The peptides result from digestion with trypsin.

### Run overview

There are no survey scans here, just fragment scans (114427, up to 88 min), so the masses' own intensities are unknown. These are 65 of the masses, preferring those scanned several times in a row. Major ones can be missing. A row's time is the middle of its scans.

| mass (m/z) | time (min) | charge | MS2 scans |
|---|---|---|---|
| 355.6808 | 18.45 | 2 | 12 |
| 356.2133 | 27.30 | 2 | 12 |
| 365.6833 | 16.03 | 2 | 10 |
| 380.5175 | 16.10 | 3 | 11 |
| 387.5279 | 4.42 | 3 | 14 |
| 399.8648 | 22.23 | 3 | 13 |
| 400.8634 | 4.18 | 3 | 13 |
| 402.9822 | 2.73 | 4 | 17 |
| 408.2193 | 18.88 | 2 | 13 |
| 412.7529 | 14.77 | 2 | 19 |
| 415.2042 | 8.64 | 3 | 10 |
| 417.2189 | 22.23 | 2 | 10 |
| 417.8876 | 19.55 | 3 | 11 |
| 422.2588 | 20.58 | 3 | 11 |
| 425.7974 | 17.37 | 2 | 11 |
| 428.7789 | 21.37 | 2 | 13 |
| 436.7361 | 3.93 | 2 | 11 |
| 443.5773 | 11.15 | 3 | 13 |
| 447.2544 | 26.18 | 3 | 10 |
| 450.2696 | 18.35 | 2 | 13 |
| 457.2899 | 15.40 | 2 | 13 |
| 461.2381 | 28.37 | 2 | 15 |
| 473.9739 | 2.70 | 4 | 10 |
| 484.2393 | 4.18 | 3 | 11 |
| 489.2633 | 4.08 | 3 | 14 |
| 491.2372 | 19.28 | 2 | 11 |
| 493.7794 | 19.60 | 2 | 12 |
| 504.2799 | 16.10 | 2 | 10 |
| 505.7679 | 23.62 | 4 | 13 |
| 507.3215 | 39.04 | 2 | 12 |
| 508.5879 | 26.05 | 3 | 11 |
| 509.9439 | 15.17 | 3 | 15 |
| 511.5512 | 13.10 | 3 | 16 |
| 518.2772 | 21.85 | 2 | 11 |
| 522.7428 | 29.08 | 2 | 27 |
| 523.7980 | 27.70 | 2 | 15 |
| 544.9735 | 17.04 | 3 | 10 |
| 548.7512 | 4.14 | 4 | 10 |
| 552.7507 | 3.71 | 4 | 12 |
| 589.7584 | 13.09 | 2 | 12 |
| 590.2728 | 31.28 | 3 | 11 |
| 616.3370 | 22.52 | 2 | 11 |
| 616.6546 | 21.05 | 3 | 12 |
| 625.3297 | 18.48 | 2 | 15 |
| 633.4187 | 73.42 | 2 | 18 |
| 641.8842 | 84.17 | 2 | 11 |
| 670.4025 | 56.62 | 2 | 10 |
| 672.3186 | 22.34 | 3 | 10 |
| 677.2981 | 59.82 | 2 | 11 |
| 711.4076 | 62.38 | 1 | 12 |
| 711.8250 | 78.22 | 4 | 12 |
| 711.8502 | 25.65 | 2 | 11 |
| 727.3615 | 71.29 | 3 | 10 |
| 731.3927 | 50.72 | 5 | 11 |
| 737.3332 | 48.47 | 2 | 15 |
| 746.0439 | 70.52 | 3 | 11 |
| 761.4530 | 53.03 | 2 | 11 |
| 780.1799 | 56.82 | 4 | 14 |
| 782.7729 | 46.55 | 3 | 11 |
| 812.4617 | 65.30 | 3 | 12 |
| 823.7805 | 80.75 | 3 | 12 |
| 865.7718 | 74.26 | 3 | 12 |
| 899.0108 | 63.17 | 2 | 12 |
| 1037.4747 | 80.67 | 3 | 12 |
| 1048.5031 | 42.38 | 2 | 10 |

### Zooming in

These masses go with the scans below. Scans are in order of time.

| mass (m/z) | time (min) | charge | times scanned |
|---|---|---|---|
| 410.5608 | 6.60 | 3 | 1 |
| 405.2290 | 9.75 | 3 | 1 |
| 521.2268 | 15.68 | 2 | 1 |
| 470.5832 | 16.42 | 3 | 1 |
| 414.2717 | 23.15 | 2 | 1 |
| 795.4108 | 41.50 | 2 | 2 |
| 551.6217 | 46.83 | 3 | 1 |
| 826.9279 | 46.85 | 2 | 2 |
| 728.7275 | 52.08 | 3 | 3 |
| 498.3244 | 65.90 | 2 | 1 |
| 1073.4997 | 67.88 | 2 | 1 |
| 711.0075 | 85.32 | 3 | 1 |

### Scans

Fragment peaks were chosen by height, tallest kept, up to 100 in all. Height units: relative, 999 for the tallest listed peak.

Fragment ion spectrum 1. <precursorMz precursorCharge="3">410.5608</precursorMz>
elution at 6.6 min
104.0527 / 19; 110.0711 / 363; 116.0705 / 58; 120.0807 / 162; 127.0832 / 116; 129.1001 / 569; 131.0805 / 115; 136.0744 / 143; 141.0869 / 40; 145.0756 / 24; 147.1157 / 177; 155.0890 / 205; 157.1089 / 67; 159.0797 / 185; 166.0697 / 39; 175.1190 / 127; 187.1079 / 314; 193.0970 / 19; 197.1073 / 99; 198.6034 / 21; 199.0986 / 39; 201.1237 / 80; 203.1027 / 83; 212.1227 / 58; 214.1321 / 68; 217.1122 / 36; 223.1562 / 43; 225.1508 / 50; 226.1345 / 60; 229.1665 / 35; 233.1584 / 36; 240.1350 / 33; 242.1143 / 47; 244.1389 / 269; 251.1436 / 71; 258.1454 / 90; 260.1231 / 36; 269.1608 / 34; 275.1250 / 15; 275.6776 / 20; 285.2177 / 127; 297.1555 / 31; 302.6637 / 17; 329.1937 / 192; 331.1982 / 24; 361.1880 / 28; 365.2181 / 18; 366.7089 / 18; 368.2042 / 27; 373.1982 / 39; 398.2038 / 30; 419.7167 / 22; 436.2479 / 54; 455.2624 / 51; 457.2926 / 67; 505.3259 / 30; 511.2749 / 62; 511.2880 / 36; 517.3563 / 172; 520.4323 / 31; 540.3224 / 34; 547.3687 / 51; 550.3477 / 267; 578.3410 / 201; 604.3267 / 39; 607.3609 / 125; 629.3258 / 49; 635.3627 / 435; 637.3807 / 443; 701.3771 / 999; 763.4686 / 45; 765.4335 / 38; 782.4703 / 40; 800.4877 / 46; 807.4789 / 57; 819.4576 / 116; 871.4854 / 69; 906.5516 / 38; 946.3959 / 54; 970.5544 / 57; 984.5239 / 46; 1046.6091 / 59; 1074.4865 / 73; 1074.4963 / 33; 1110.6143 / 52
Assigned peaks: 175.1190 -> y1; 329.1937 -> y3; 457.2926 -> y4; 604.3267 -> y5; 302.6637 -> y5 2+; 701.3771 -> y6; 871.4854 -> y8; 436.2479 -> y8 2+; 970.5544 -> y9; 260.1231 -> b3; 157.1089 -> y1-H2O; 214.1321 -> y2-H2O; 637.3807 -> y6-CH4SO; 906.5516 -> y9-CH4SO; 1110.6143 -> y11-H2O; 242.1143 -> b3-H2O; 398.2038 -> b5-H2O; 511.2880 -> b6-H2O; 131.0805 -> a2; 240.1350 -> internal GTV-H2O; 258.1454 -> internal GTV; 104.0527 -> imm. M
Assignment: TGTVGIPM(ox)KPGR
Match probability: 99%
Close rivals: nothing close

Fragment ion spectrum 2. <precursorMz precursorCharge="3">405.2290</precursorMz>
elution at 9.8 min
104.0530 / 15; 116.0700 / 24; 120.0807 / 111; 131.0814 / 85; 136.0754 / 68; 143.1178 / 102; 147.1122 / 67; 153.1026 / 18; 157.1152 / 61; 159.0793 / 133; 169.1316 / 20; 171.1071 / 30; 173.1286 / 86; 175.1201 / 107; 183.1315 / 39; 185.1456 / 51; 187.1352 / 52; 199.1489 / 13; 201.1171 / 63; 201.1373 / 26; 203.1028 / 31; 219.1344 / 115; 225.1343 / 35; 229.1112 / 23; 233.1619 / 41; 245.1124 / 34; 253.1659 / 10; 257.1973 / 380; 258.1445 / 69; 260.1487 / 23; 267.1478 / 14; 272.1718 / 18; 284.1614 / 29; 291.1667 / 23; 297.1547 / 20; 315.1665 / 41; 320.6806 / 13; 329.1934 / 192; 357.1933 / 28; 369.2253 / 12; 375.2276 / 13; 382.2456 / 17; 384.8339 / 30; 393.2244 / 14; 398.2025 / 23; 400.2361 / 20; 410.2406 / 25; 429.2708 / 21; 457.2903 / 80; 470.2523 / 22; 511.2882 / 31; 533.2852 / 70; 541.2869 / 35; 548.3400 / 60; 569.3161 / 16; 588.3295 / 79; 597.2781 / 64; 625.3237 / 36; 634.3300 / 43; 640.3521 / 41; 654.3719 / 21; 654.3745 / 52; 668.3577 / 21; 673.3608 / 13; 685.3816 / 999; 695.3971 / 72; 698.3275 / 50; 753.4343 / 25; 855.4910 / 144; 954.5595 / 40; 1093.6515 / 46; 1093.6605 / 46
Relative to scan 1, the neutral mass is about 16.00 Da lighter. The peaks in common include that scan's y1, y3 and y4. Moved by the same mass: that scan's y5 to 588.3295, y6 to 685.3816, y8 to 855.4910, y9 to 954.5595.
Assigned peaks: 175.1201 -> y1; 329.1934 -> y3; 457.2903 -> y4; 588.3295 -> y5; 685.3816 -> y6; 855.4910 -> y8; 954.5595 -> y9; 159.0793 -> b2; 668.3577 -> y6-NH3; 398.2025 -> b5-H2O; 511.2882 -> b6-H2O; 131.0814 -> a2; 258.1445 -> internal GTV; 315.1665 -> internal GTVG; 104.0530 -> imm. M
Assignment: TGTVGIPMKPGR
Match probability: 99%
Close rivals: nothing close

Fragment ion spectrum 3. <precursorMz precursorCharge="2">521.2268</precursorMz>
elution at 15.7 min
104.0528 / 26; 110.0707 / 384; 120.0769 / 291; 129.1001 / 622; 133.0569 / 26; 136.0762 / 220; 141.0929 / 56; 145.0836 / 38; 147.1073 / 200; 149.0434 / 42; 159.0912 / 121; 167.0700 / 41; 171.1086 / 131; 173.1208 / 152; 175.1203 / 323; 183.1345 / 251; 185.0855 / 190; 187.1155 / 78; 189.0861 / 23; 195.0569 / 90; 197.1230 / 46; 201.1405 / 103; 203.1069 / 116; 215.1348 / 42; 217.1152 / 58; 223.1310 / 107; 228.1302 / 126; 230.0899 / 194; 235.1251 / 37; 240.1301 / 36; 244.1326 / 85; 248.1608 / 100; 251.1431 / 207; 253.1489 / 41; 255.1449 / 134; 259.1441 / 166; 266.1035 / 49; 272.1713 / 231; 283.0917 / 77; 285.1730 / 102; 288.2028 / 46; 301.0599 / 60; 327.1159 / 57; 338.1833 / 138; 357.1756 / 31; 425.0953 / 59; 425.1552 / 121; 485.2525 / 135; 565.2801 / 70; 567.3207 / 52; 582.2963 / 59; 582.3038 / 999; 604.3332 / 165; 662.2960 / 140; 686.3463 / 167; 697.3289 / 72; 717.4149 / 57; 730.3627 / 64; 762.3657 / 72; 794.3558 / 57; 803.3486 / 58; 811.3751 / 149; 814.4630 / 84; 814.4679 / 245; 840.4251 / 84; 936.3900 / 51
Assigned peaks: 175.1203 -> y1; 338.1833 -> y2; 485.2525 -> y3; 582.3038 -> y4; 697.3289 -> y5; 811.3751 -> y6; 565.2801 -> y4-NH3; 794.3558 -> y6-NH3; 136.0762 -> imm. Y
Assignment: DNNDPFYR picked at isotope +1
Match probability: 99%
Close rivals: nothing close

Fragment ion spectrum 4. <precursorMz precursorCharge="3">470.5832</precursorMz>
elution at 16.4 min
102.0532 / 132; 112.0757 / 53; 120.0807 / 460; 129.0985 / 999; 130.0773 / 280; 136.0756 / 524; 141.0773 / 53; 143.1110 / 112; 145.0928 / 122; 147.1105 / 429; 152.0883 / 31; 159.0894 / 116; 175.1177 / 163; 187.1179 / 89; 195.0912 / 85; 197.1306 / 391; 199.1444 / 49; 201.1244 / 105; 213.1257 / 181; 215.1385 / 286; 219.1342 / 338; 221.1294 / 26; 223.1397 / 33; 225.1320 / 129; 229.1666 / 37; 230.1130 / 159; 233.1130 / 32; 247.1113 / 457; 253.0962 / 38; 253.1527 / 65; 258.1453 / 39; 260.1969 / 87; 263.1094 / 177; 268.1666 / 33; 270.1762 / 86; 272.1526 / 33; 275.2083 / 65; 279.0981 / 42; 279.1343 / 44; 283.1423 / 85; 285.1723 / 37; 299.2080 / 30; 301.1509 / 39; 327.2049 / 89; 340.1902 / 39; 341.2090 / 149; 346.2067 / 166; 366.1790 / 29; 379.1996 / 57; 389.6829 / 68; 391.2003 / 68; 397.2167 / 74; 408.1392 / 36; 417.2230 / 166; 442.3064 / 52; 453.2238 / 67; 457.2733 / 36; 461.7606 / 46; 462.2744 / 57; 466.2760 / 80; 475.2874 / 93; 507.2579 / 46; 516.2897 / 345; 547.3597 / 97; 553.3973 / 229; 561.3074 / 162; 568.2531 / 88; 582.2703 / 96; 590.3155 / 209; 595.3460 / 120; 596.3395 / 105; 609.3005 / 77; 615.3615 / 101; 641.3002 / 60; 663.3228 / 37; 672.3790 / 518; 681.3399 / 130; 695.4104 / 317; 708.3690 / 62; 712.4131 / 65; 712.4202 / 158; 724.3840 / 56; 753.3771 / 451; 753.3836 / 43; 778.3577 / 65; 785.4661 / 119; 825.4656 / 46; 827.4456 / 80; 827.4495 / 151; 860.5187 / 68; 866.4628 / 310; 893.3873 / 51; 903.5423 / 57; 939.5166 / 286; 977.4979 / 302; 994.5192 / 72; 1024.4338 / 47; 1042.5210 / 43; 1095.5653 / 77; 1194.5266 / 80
Assigned peaks: 147.1105 -> y1; 275.2083 -> y2; 475.2874 -> y4; 590.3155 -> y5; 753.3771 -> y6; 866.4628 -> y7; 994.5192 -> y8; 1095.5653 -> y9; 457.2733 -> y4-H2O; 977.4979 -> y8-NH3; 102.0532 -> a1; 215.1385 -> a2; 283.1423 -> internal ATQ-H2O; 301.1509 -> internal ATQ; 408.1392 -> internal YDE; 136.0756 -> imm. Y
Assignment: ELATQIYDEAKK picked at isotope +1
Match probability: 99%
Close rivals: nothing close

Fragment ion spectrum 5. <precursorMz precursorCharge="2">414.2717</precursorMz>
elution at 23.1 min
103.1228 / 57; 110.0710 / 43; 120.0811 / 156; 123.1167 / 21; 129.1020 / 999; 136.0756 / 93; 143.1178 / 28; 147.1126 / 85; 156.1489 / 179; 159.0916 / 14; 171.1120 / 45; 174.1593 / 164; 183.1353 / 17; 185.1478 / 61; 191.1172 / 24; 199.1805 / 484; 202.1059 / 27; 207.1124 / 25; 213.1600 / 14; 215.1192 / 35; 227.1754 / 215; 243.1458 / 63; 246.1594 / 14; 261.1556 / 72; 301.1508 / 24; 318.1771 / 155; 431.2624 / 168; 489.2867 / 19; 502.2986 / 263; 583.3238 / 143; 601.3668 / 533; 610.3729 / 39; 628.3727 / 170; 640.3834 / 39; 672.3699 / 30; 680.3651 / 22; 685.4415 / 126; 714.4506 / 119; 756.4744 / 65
Assigned peaks: 147.1126 -> y1; 261.1556 -> y2; 318.1771 -> y3; 431.2624 -> y4; 502.2986 -> y5; 601.3668 -> y6; 714.4506 -> y7; 227.1754 -> b2; 129.1020 -> y1-H2O; 243.1458 -> y2-H2O; 301.1508 -> y3-NH3; 199.1805 -> a2; 143.1178 -> internal VA-CO; 171.1120 -> internal VA; 213.1600 -> internal LV
Assignment: LLVALGNK
Match probability: 99%
Close rivals: nothing close

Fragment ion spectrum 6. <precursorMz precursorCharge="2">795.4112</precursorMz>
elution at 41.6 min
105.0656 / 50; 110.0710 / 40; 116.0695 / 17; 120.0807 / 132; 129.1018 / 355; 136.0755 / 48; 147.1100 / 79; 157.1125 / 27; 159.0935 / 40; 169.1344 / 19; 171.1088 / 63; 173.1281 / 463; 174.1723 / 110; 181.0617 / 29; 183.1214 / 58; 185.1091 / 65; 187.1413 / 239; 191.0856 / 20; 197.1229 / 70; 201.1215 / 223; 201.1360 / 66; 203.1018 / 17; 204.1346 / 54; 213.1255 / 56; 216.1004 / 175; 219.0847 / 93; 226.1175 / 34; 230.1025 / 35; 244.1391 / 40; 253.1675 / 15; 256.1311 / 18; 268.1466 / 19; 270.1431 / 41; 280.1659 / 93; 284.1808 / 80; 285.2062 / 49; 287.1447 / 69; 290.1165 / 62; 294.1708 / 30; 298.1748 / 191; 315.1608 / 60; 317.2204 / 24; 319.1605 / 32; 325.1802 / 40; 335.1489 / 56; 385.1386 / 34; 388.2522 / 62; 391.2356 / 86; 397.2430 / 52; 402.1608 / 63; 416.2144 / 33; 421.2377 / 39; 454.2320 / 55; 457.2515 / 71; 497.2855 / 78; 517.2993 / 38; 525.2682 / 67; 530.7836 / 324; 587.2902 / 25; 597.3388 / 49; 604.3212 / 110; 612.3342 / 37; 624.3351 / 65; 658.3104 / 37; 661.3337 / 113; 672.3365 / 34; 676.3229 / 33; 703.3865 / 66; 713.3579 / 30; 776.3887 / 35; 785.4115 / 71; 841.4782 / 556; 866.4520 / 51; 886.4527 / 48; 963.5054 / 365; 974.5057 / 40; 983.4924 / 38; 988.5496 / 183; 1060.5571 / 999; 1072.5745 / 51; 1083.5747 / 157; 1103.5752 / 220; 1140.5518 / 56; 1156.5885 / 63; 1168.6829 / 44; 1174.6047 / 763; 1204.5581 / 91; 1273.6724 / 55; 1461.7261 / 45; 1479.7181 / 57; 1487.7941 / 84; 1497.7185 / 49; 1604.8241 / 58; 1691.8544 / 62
Assigned peaks: 147.1100 -> y1; 317.2204 -> y3; 388.2522 -> y4; 517.2993 -> y5; 841.4782 -> y8; 421.2377 -> y8 2+; 988.5496 -> y9; 1103.5752 -> y10; 1174.6047 -> y11; 201.1215 -> b2; 416.2144 -> b4; 129.1018 -> y1-H2O; 1156.5885 -> y11-H2O; 270.1431 -> b3-H2O; 173.1281 -> a2; 402.1608 -> internal SQAD; 454.2320 -> internal PNLE; 525.2682 -> internal PNLEA; 624.3351 -> internal PNLEAV; 120.0807 -> imm. F
Assignment: TVSQADFPNLEAVAK
Match probability: 99%
Close rivals: nothing close
Another precursor seems to contribute: LTTVNPPYVFGPQR (2+, m/z 794.93): 457.2515 -> y4; 604.3212 -> y5; 703.3865 -> y6; 866.4520 -> y7; 963.5054 -> y8; 1060.5571 -> y9; 1273.6724 -> y11

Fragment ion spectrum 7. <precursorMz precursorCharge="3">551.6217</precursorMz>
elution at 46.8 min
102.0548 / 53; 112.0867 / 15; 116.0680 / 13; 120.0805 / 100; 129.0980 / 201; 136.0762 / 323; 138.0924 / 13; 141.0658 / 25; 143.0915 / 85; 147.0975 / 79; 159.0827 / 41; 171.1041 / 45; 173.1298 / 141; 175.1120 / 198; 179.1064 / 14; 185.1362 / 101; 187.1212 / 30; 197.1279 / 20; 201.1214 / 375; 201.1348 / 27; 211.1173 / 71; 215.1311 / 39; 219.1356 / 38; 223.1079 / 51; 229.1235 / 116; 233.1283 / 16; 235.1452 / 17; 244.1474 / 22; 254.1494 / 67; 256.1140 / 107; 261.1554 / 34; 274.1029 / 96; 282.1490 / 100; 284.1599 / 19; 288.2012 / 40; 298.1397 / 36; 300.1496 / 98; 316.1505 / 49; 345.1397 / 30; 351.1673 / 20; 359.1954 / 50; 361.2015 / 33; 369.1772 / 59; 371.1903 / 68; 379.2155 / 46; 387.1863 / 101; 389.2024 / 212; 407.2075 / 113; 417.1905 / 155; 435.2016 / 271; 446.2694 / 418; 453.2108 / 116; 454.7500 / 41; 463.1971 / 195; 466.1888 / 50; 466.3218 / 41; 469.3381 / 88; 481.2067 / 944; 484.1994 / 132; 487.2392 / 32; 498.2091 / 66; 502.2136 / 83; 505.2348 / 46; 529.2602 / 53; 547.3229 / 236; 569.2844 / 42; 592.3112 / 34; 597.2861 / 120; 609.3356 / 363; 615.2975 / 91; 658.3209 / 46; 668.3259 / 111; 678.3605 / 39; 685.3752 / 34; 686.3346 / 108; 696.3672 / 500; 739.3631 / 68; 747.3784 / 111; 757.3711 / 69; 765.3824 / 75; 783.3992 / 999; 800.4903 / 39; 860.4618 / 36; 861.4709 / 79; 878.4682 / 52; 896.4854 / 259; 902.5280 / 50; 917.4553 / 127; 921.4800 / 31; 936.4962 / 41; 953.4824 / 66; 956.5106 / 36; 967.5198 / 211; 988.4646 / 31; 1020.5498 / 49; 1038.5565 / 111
Assigned peaks: 288.2012 -> y2; 446.2694 -> y4; 609.3356 -> y5; 696.3672 -> y6; 783.3992 -> y7; 896.4854 -> y8; 967.5198 -> y9; 1038.5565 -> y10; 387.1863 -> b4; 502.2136 -> b5; 615.2975 -> b6; 686.3346 -> b7; 757.3711 -> b8; 592.3112 -> y5-NH3; 678.3605 -> y6-H2O; 765.3824 -> y7-H2O; 878.4682 -> y8-H2O; 1020.5498 -> y10-H2O; 369.1772 -> b4-H2O; 484.1994 -> b5-H2O; 597.2861 -> b6-H2O; 668.3259 -> b7-H2O; 739.3631 -> b8-H2O; 102.0548 -> a1; 201.1214 -> a2; 274.1029 -> internal ASD; 298.1397 -> internal SDI-H2O; 316.1505 -> internal SDI; 371.1903 -> internal DIAA; 112.0867 -> imm. R-NH3; 136.0762 -> imm. Y
Assignment: EVASDIAALSSYGTIR
Match probability: 99%
Close rivals: nothing close

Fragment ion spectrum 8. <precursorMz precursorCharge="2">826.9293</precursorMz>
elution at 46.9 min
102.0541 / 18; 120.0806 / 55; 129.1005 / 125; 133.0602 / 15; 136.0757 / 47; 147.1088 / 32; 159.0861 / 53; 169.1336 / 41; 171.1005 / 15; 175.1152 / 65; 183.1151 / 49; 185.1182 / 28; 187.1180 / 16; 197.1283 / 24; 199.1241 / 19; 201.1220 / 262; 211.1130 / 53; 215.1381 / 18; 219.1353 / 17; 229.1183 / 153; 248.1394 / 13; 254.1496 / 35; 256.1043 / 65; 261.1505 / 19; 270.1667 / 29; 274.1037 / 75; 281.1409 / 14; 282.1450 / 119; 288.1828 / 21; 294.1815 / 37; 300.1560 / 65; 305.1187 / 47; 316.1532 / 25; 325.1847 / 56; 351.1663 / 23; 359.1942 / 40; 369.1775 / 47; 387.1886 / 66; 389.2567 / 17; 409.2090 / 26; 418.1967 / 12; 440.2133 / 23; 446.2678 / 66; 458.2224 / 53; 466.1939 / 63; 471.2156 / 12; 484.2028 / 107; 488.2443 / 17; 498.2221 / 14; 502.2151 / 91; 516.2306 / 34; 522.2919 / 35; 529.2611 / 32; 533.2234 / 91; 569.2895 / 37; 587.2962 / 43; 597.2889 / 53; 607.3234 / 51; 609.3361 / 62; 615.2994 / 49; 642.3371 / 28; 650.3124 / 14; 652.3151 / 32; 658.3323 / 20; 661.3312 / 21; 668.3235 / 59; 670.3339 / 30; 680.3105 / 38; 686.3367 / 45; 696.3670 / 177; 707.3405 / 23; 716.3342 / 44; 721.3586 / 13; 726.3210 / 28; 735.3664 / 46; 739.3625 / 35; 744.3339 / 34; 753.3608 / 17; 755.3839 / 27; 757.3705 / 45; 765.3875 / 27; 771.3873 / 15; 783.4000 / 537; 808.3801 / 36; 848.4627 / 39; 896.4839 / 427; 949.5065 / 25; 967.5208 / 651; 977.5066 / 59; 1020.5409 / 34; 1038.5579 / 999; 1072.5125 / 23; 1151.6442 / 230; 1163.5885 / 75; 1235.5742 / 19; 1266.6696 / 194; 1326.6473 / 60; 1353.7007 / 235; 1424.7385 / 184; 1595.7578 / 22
The same neutral mass as scan 7, at another charge and at about the same time. The peaks in common include that scan's b8, y4, y5, y6, y7, y8, y9 and y10.
Assigned peaks: 446.2678 -> y4; 609.3361 -> y5; 696.3670 -> y6; 783.4000 -> y7; 896.4839 -> y8; 967.5208 -> y9; 1038.5579 -> y10; 1151.6442 -> y11; 1266.6696 -> y12; 1353.7007 -> y13; 1424.7385 -> y14; 229.1183 -> b2; 300.1560 -> b3; 387.1886 -> b4; 502.2151 -> b5; 615.2994 -> b6; 686.3367 -> b7; 757.3705 -> b8; 765.3875 -> y7-H2O; 949.5065 -> y9-H2O; 1020.5409 -> y10-H2O; 282.1450 -> b3-H2O; 369.1775 -> b4-H2O; 484.2028 -> b5-H2O; 597.2889 -> b6-H2O; 668.3235 -> b7-H2O; 739.3625 -> b8-H2O; 102.0541 -> a1; 201.1220 -> a2; 359.1942 -> a4; 197.1283 -> internal TI-H2O; 215.1381 -> internal TI; 274.1037 -> internal ASD; 316.1532 -> internal SDI; 136.0757 -> imm. Y
Assignment: EVASDIAALSSYGTIR
Match probability: 99%
Close rivals: nothing close

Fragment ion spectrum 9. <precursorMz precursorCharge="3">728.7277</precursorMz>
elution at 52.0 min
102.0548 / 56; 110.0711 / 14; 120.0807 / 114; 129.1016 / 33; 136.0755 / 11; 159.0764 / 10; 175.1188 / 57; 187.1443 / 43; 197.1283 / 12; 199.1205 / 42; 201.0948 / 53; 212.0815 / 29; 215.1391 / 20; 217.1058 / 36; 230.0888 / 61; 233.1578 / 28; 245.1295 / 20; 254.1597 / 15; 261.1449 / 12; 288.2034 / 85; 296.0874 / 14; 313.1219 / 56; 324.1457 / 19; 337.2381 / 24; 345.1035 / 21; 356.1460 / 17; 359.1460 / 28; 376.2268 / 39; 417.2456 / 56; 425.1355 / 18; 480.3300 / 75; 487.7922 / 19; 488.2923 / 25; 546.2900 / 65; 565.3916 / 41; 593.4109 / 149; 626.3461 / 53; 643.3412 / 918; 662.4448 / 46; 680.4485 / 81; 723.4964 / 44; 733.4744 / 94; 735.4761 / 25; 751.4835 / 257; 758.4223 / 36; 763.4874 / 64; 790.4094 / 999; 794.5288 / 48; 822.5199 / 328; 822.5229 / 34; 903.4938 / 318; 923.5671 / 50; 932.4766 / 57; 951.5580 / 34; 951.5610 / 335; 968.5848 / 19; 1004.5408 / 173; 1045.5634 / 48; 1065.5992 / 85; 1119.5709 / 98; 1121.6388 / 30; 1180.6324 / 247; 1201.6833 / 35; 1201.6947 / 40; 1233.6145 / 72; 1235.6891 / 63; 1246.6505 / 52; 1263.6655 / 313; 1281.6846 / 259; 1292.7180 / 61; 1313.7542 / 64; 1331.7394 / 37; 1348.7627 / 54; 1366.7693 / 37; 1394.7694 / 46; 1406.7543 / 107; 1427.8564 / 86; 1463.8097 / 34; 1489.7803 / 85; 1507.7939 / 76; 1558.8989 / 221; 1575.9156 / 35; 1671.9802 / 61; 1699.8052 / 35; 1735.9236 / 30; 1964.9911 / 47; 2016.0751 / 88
Assigned peaks: 175.1188 -> y1; 288.2034 -> y2; 417.2456 -> y3; 546.2900 -> y4; 643.3412 -> y5; 790.4094 -> y6; 903.4938 -> y7; 1004.5408 -> y8; 1119.5709 -> y9; 1233.6145 -> y10; 254.1597 -> b2; 480.3300 -> b4; 593.4109 -> b5; 680.4485 -> b6; 751.4835 -> b7; 822.5199 -> b8; 951.5610 -> b9; 1065.5992 -> b10; 1180.6324 -> b11; 1281.6846 -> b12; 1394.7694 -> b13; 733.4744 -> b7-H2O; 1263.6655 -> b12-H2O; 794.5288 -> a8; 923.5671 -> a9; 1366.7693 -> a13; 159.0764 -> internal SA; 187.1443 -> internal TI-CO; 197.1283 -> internal TI-H2O; 215.1391 -> internal TI; 245.1295 -> internal FP; 356.1460 -> internal PEE; 102.0548 -> imm. E; 120.0807 -> imm. F
Assignment: RPLLISAAENDTIFPEELR
Match probability: 99%
Close rivals: nothing close

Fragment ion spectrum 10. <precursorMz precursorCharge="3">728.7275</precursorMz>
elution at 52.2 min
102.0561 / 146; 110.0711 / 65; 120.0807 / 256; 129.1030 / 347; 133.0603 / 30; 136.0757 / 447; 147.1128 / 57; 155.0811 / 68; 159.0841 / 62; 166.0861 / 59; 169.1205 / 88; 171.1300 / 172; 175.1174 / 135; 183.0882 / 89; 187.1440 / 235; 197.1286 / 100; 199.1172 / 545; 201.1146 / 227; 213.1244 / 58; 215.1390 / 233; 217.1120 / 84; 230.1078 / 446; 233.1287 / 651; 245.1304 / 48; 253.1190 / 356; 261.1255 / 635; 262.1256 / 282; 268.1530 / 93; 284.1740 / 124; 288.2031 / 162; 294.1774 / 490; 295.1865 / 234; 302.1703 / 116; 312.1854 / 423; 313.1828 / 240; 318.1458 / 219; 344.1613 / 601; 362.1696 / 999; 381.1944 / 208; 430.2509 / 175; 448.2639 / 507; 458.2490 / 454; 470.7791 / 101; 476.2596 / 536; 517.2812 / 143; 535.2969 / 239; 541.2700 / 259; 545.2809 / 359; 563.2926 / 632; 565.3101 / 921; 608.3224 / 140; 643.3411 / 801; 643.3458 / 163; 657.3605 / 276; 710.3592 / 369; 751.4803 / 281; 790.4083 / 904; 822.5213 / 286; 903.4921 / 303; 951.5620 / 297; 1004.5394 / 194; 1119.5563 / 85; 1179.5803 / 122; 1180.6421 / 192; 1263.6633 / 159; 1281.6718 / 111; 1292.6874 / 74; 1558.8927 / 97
Same precursor as scan 9 and at about the same time. The peaks in common include scan 9's b12, y1, y2, y5, y6, y7, y8 and y9.
Assigned peaks: 175.1174 -> y1; 288.2031 -> y2; 643.3411 -> y5; 790.4083 -> y6; 903.4921 -> y7; 1004.5394 -> y8; 1119.5563 -> y9; 751.4803 -> b7; 822.5213 -> b8; 951.5620 -> b9; 1180.6421 -> b11; 1281.6718 -> b12; 1263.6633 -> b12-H2O; 102.0561 -> imm. E; 120.0807 -> imm. F
Assignment: RPLLISAAENDTIFPEELR
Match probability: 99%
Close rivals: nothing close

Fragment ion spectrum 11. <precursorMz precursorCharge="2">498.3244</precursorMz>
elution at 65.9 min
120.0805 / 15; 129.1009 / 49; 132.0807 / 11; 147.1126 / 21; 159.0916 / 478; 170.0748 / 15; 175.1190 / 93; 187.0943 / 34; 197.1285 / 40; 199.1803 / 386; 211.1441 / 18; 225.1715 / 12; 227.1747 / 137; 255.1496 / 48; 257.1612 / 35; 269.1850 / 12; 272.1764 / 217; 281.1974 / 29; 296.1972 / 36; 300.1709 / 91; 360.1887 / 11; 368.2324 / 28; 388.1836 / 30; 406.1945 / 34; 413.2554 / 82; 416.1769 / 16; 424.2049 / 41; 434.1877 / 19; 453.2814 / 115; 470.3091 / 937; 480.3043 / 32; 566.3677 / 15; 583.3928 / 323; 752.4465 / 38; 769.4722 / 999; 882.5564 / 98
Assigned peaks: 175.1190 -> y1; 470.3091 -> y4; 583.3928 -> y5; 769.4722 -> y6; 882.5564 -> y7; 227.1747 -> b2; 413.2554 -> b3; 257.1612 -> y2-NH3; 453.2814 -> y4-NH3; 566.3677 -> y5-NH3; 752.4465 -> y6-NH3; 199.1803 -> a2; 197.1285 -> internal PV; 211.1441 -> internal IP; 272.1764 -> internal LW-CO; 296.1972 -> internal PVV; 300.1709 -> internal LW; 159.0916 -> imm. W
Assignment: LLWIPVVR
Match probability: 99%
Close rivals: nothing close

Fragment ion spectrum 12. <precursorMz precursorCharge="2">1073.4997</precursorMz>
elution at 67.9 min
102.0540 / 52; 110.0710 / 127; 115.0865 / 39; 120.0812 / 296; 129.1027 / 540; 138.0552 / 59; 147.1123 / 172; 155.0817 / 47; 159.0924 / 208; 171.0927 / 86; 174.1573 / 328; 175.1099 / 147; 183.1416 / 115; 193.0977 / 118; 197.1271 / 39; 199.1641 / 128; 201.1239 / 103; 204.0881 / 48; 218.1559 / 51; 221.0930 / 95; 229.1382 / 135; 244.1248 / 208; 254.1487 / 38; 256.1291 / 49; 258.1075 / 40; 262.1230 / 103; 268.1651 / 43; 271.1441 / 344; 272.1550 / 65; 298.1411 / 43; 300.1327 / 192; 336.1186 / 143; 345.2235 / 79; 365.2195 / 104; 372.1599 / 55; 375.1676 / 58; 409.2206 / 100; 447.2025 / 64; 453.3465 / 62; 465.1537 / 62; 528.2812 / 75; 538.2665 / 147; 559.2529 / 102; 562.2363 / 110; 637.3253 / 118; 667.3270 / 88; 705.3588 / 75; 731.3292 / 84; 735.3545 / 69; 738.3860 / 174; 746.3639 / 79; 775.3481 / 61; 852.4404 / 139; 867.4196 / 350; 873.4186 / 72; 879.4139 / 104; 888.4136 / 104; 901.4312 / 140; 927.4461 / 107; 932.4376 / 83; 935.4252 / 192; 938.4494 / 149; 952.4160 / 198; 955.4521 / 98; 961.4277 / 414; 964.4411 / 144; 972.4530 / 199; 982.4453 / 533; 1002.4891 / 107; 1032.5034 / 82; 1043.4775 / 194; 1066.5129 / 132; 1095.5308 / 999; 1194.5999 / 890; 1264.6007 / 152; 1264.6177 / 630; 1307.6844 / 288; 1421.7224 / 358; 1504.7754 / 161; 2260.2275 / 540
Assigned peaks: 409.2206 -> y3; 538.2665 -> y4; 637.3253 -> y5; 738.3860 -> y6; 867.4196 -> y7; 982.4453 -> y8; 1095.5308 -> y9; 1194.5999 -> y10; 1307.6844 -> y11; 1421.7224 -> y12; 221.0930 -> b2; 336.1186 -> b3; 465.1537 -> b4; 952.4160 -> b8; 964.4411 -> y8-H2O; 888.4136 -> b8-CH4SO; 193.0977 -> a2; 375.1676 -> internal LM(ox)N; 102.0540 -> imm. E
Assignment: GYDELM(ox)NLVLDETVEYAR
Match probability: 99%
Close rivals: nothing close

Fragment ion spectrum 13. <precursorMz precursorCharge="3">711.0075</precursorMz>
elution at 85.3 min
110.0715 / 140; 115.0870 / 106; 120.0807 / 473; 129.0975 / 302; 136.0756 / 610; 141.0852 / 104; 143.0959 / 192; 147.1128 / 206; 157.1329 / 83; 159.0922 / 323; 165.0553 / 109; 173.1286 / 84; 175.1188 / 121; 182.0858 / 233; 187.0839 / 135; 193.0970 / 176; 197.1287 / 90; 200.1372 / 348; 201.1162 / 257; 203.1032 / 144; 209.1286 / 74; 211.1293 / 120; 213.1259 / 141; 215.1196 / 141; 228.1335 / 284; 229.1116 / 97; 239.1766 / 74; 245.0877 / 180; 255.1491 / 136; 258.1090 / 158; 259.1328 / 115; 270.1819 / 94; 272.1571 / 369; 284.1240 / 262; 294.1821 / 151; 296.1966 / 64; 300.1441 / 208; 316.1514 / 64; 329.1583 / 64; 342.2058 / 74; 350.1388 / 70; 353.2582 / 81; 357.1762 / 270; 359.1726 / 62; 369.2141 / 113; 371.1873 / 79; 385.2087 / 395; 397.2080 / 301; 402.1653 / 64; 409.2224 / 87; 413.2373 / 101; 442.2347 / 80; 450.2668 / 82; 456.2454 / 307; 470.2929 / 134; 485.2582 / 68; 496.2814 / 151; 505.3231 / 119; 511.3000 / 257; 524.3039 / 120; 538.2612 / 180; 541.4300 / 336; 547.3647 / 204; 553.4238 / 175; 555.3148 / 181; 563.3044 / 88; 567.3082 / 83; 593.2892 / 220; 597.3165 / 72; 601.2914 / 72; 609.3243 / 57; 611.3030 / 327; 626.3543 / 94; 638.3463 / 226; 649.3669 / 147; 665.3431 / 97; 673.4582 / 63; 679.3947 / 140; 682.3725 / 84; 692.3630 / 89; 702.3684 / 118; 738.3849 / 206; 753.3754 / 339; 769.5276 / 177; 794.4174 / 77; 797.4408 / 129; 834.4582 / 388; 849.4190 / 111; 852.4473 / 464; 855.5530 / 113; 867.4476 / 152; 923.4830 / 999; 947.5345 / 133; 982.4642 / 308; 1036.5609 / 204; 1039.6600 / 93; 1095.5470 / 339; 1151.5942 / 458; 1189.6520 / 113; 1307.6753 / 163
Assigned peaks: 175.1188 -> y1; 409.2224 -> y3; 538.2612 -> y4; 738.3849 -> y6; 982.4642 -> y8; 1095.5470 -> y9; 1307.6753 -> y11; 849.4190 -> y7-H2O; 702.3684 -> y12-H2O 2+; 193.0970 -> a2; 136.0756 -> imm. Y
Assignment: GYDELMNLVLDETVEYAR picked at isotope +1
Match probability: 65%
Close rivals: nothing close

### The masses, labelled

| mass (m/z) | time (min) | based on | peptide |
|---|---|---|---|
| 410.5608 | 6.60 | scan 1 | TGTVGIPM(ox)KPGR |
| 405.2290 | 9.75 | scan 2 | TGTVGIPMKPGR |
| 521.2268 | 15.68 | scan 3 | DNNDPFYR picked at isotope +1 |
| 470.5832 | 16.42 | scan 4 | ELATQIYDEAKK picked at isotope +1 |
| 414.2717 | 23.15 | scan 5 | LLVALGNK |
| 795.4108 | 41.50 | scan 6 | TVSQADFPNLEAVAK |
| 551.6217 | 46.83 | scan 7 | EVASDIAALSSYGTIR |
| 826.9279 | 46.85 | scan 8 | EVASDIAALSSYGTIR |
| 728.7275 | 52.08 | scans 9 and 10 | RPLLISAAENDTIFPEELR |
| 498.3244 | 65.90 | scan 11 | LLWIPVVR |
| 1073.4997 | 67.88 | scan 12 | GYDELM(ox)NLVLDETVEYAR |
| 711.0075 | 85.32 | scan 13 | GYDELMNLVLDETVEYAR picked at isotope +1 (uncertain) |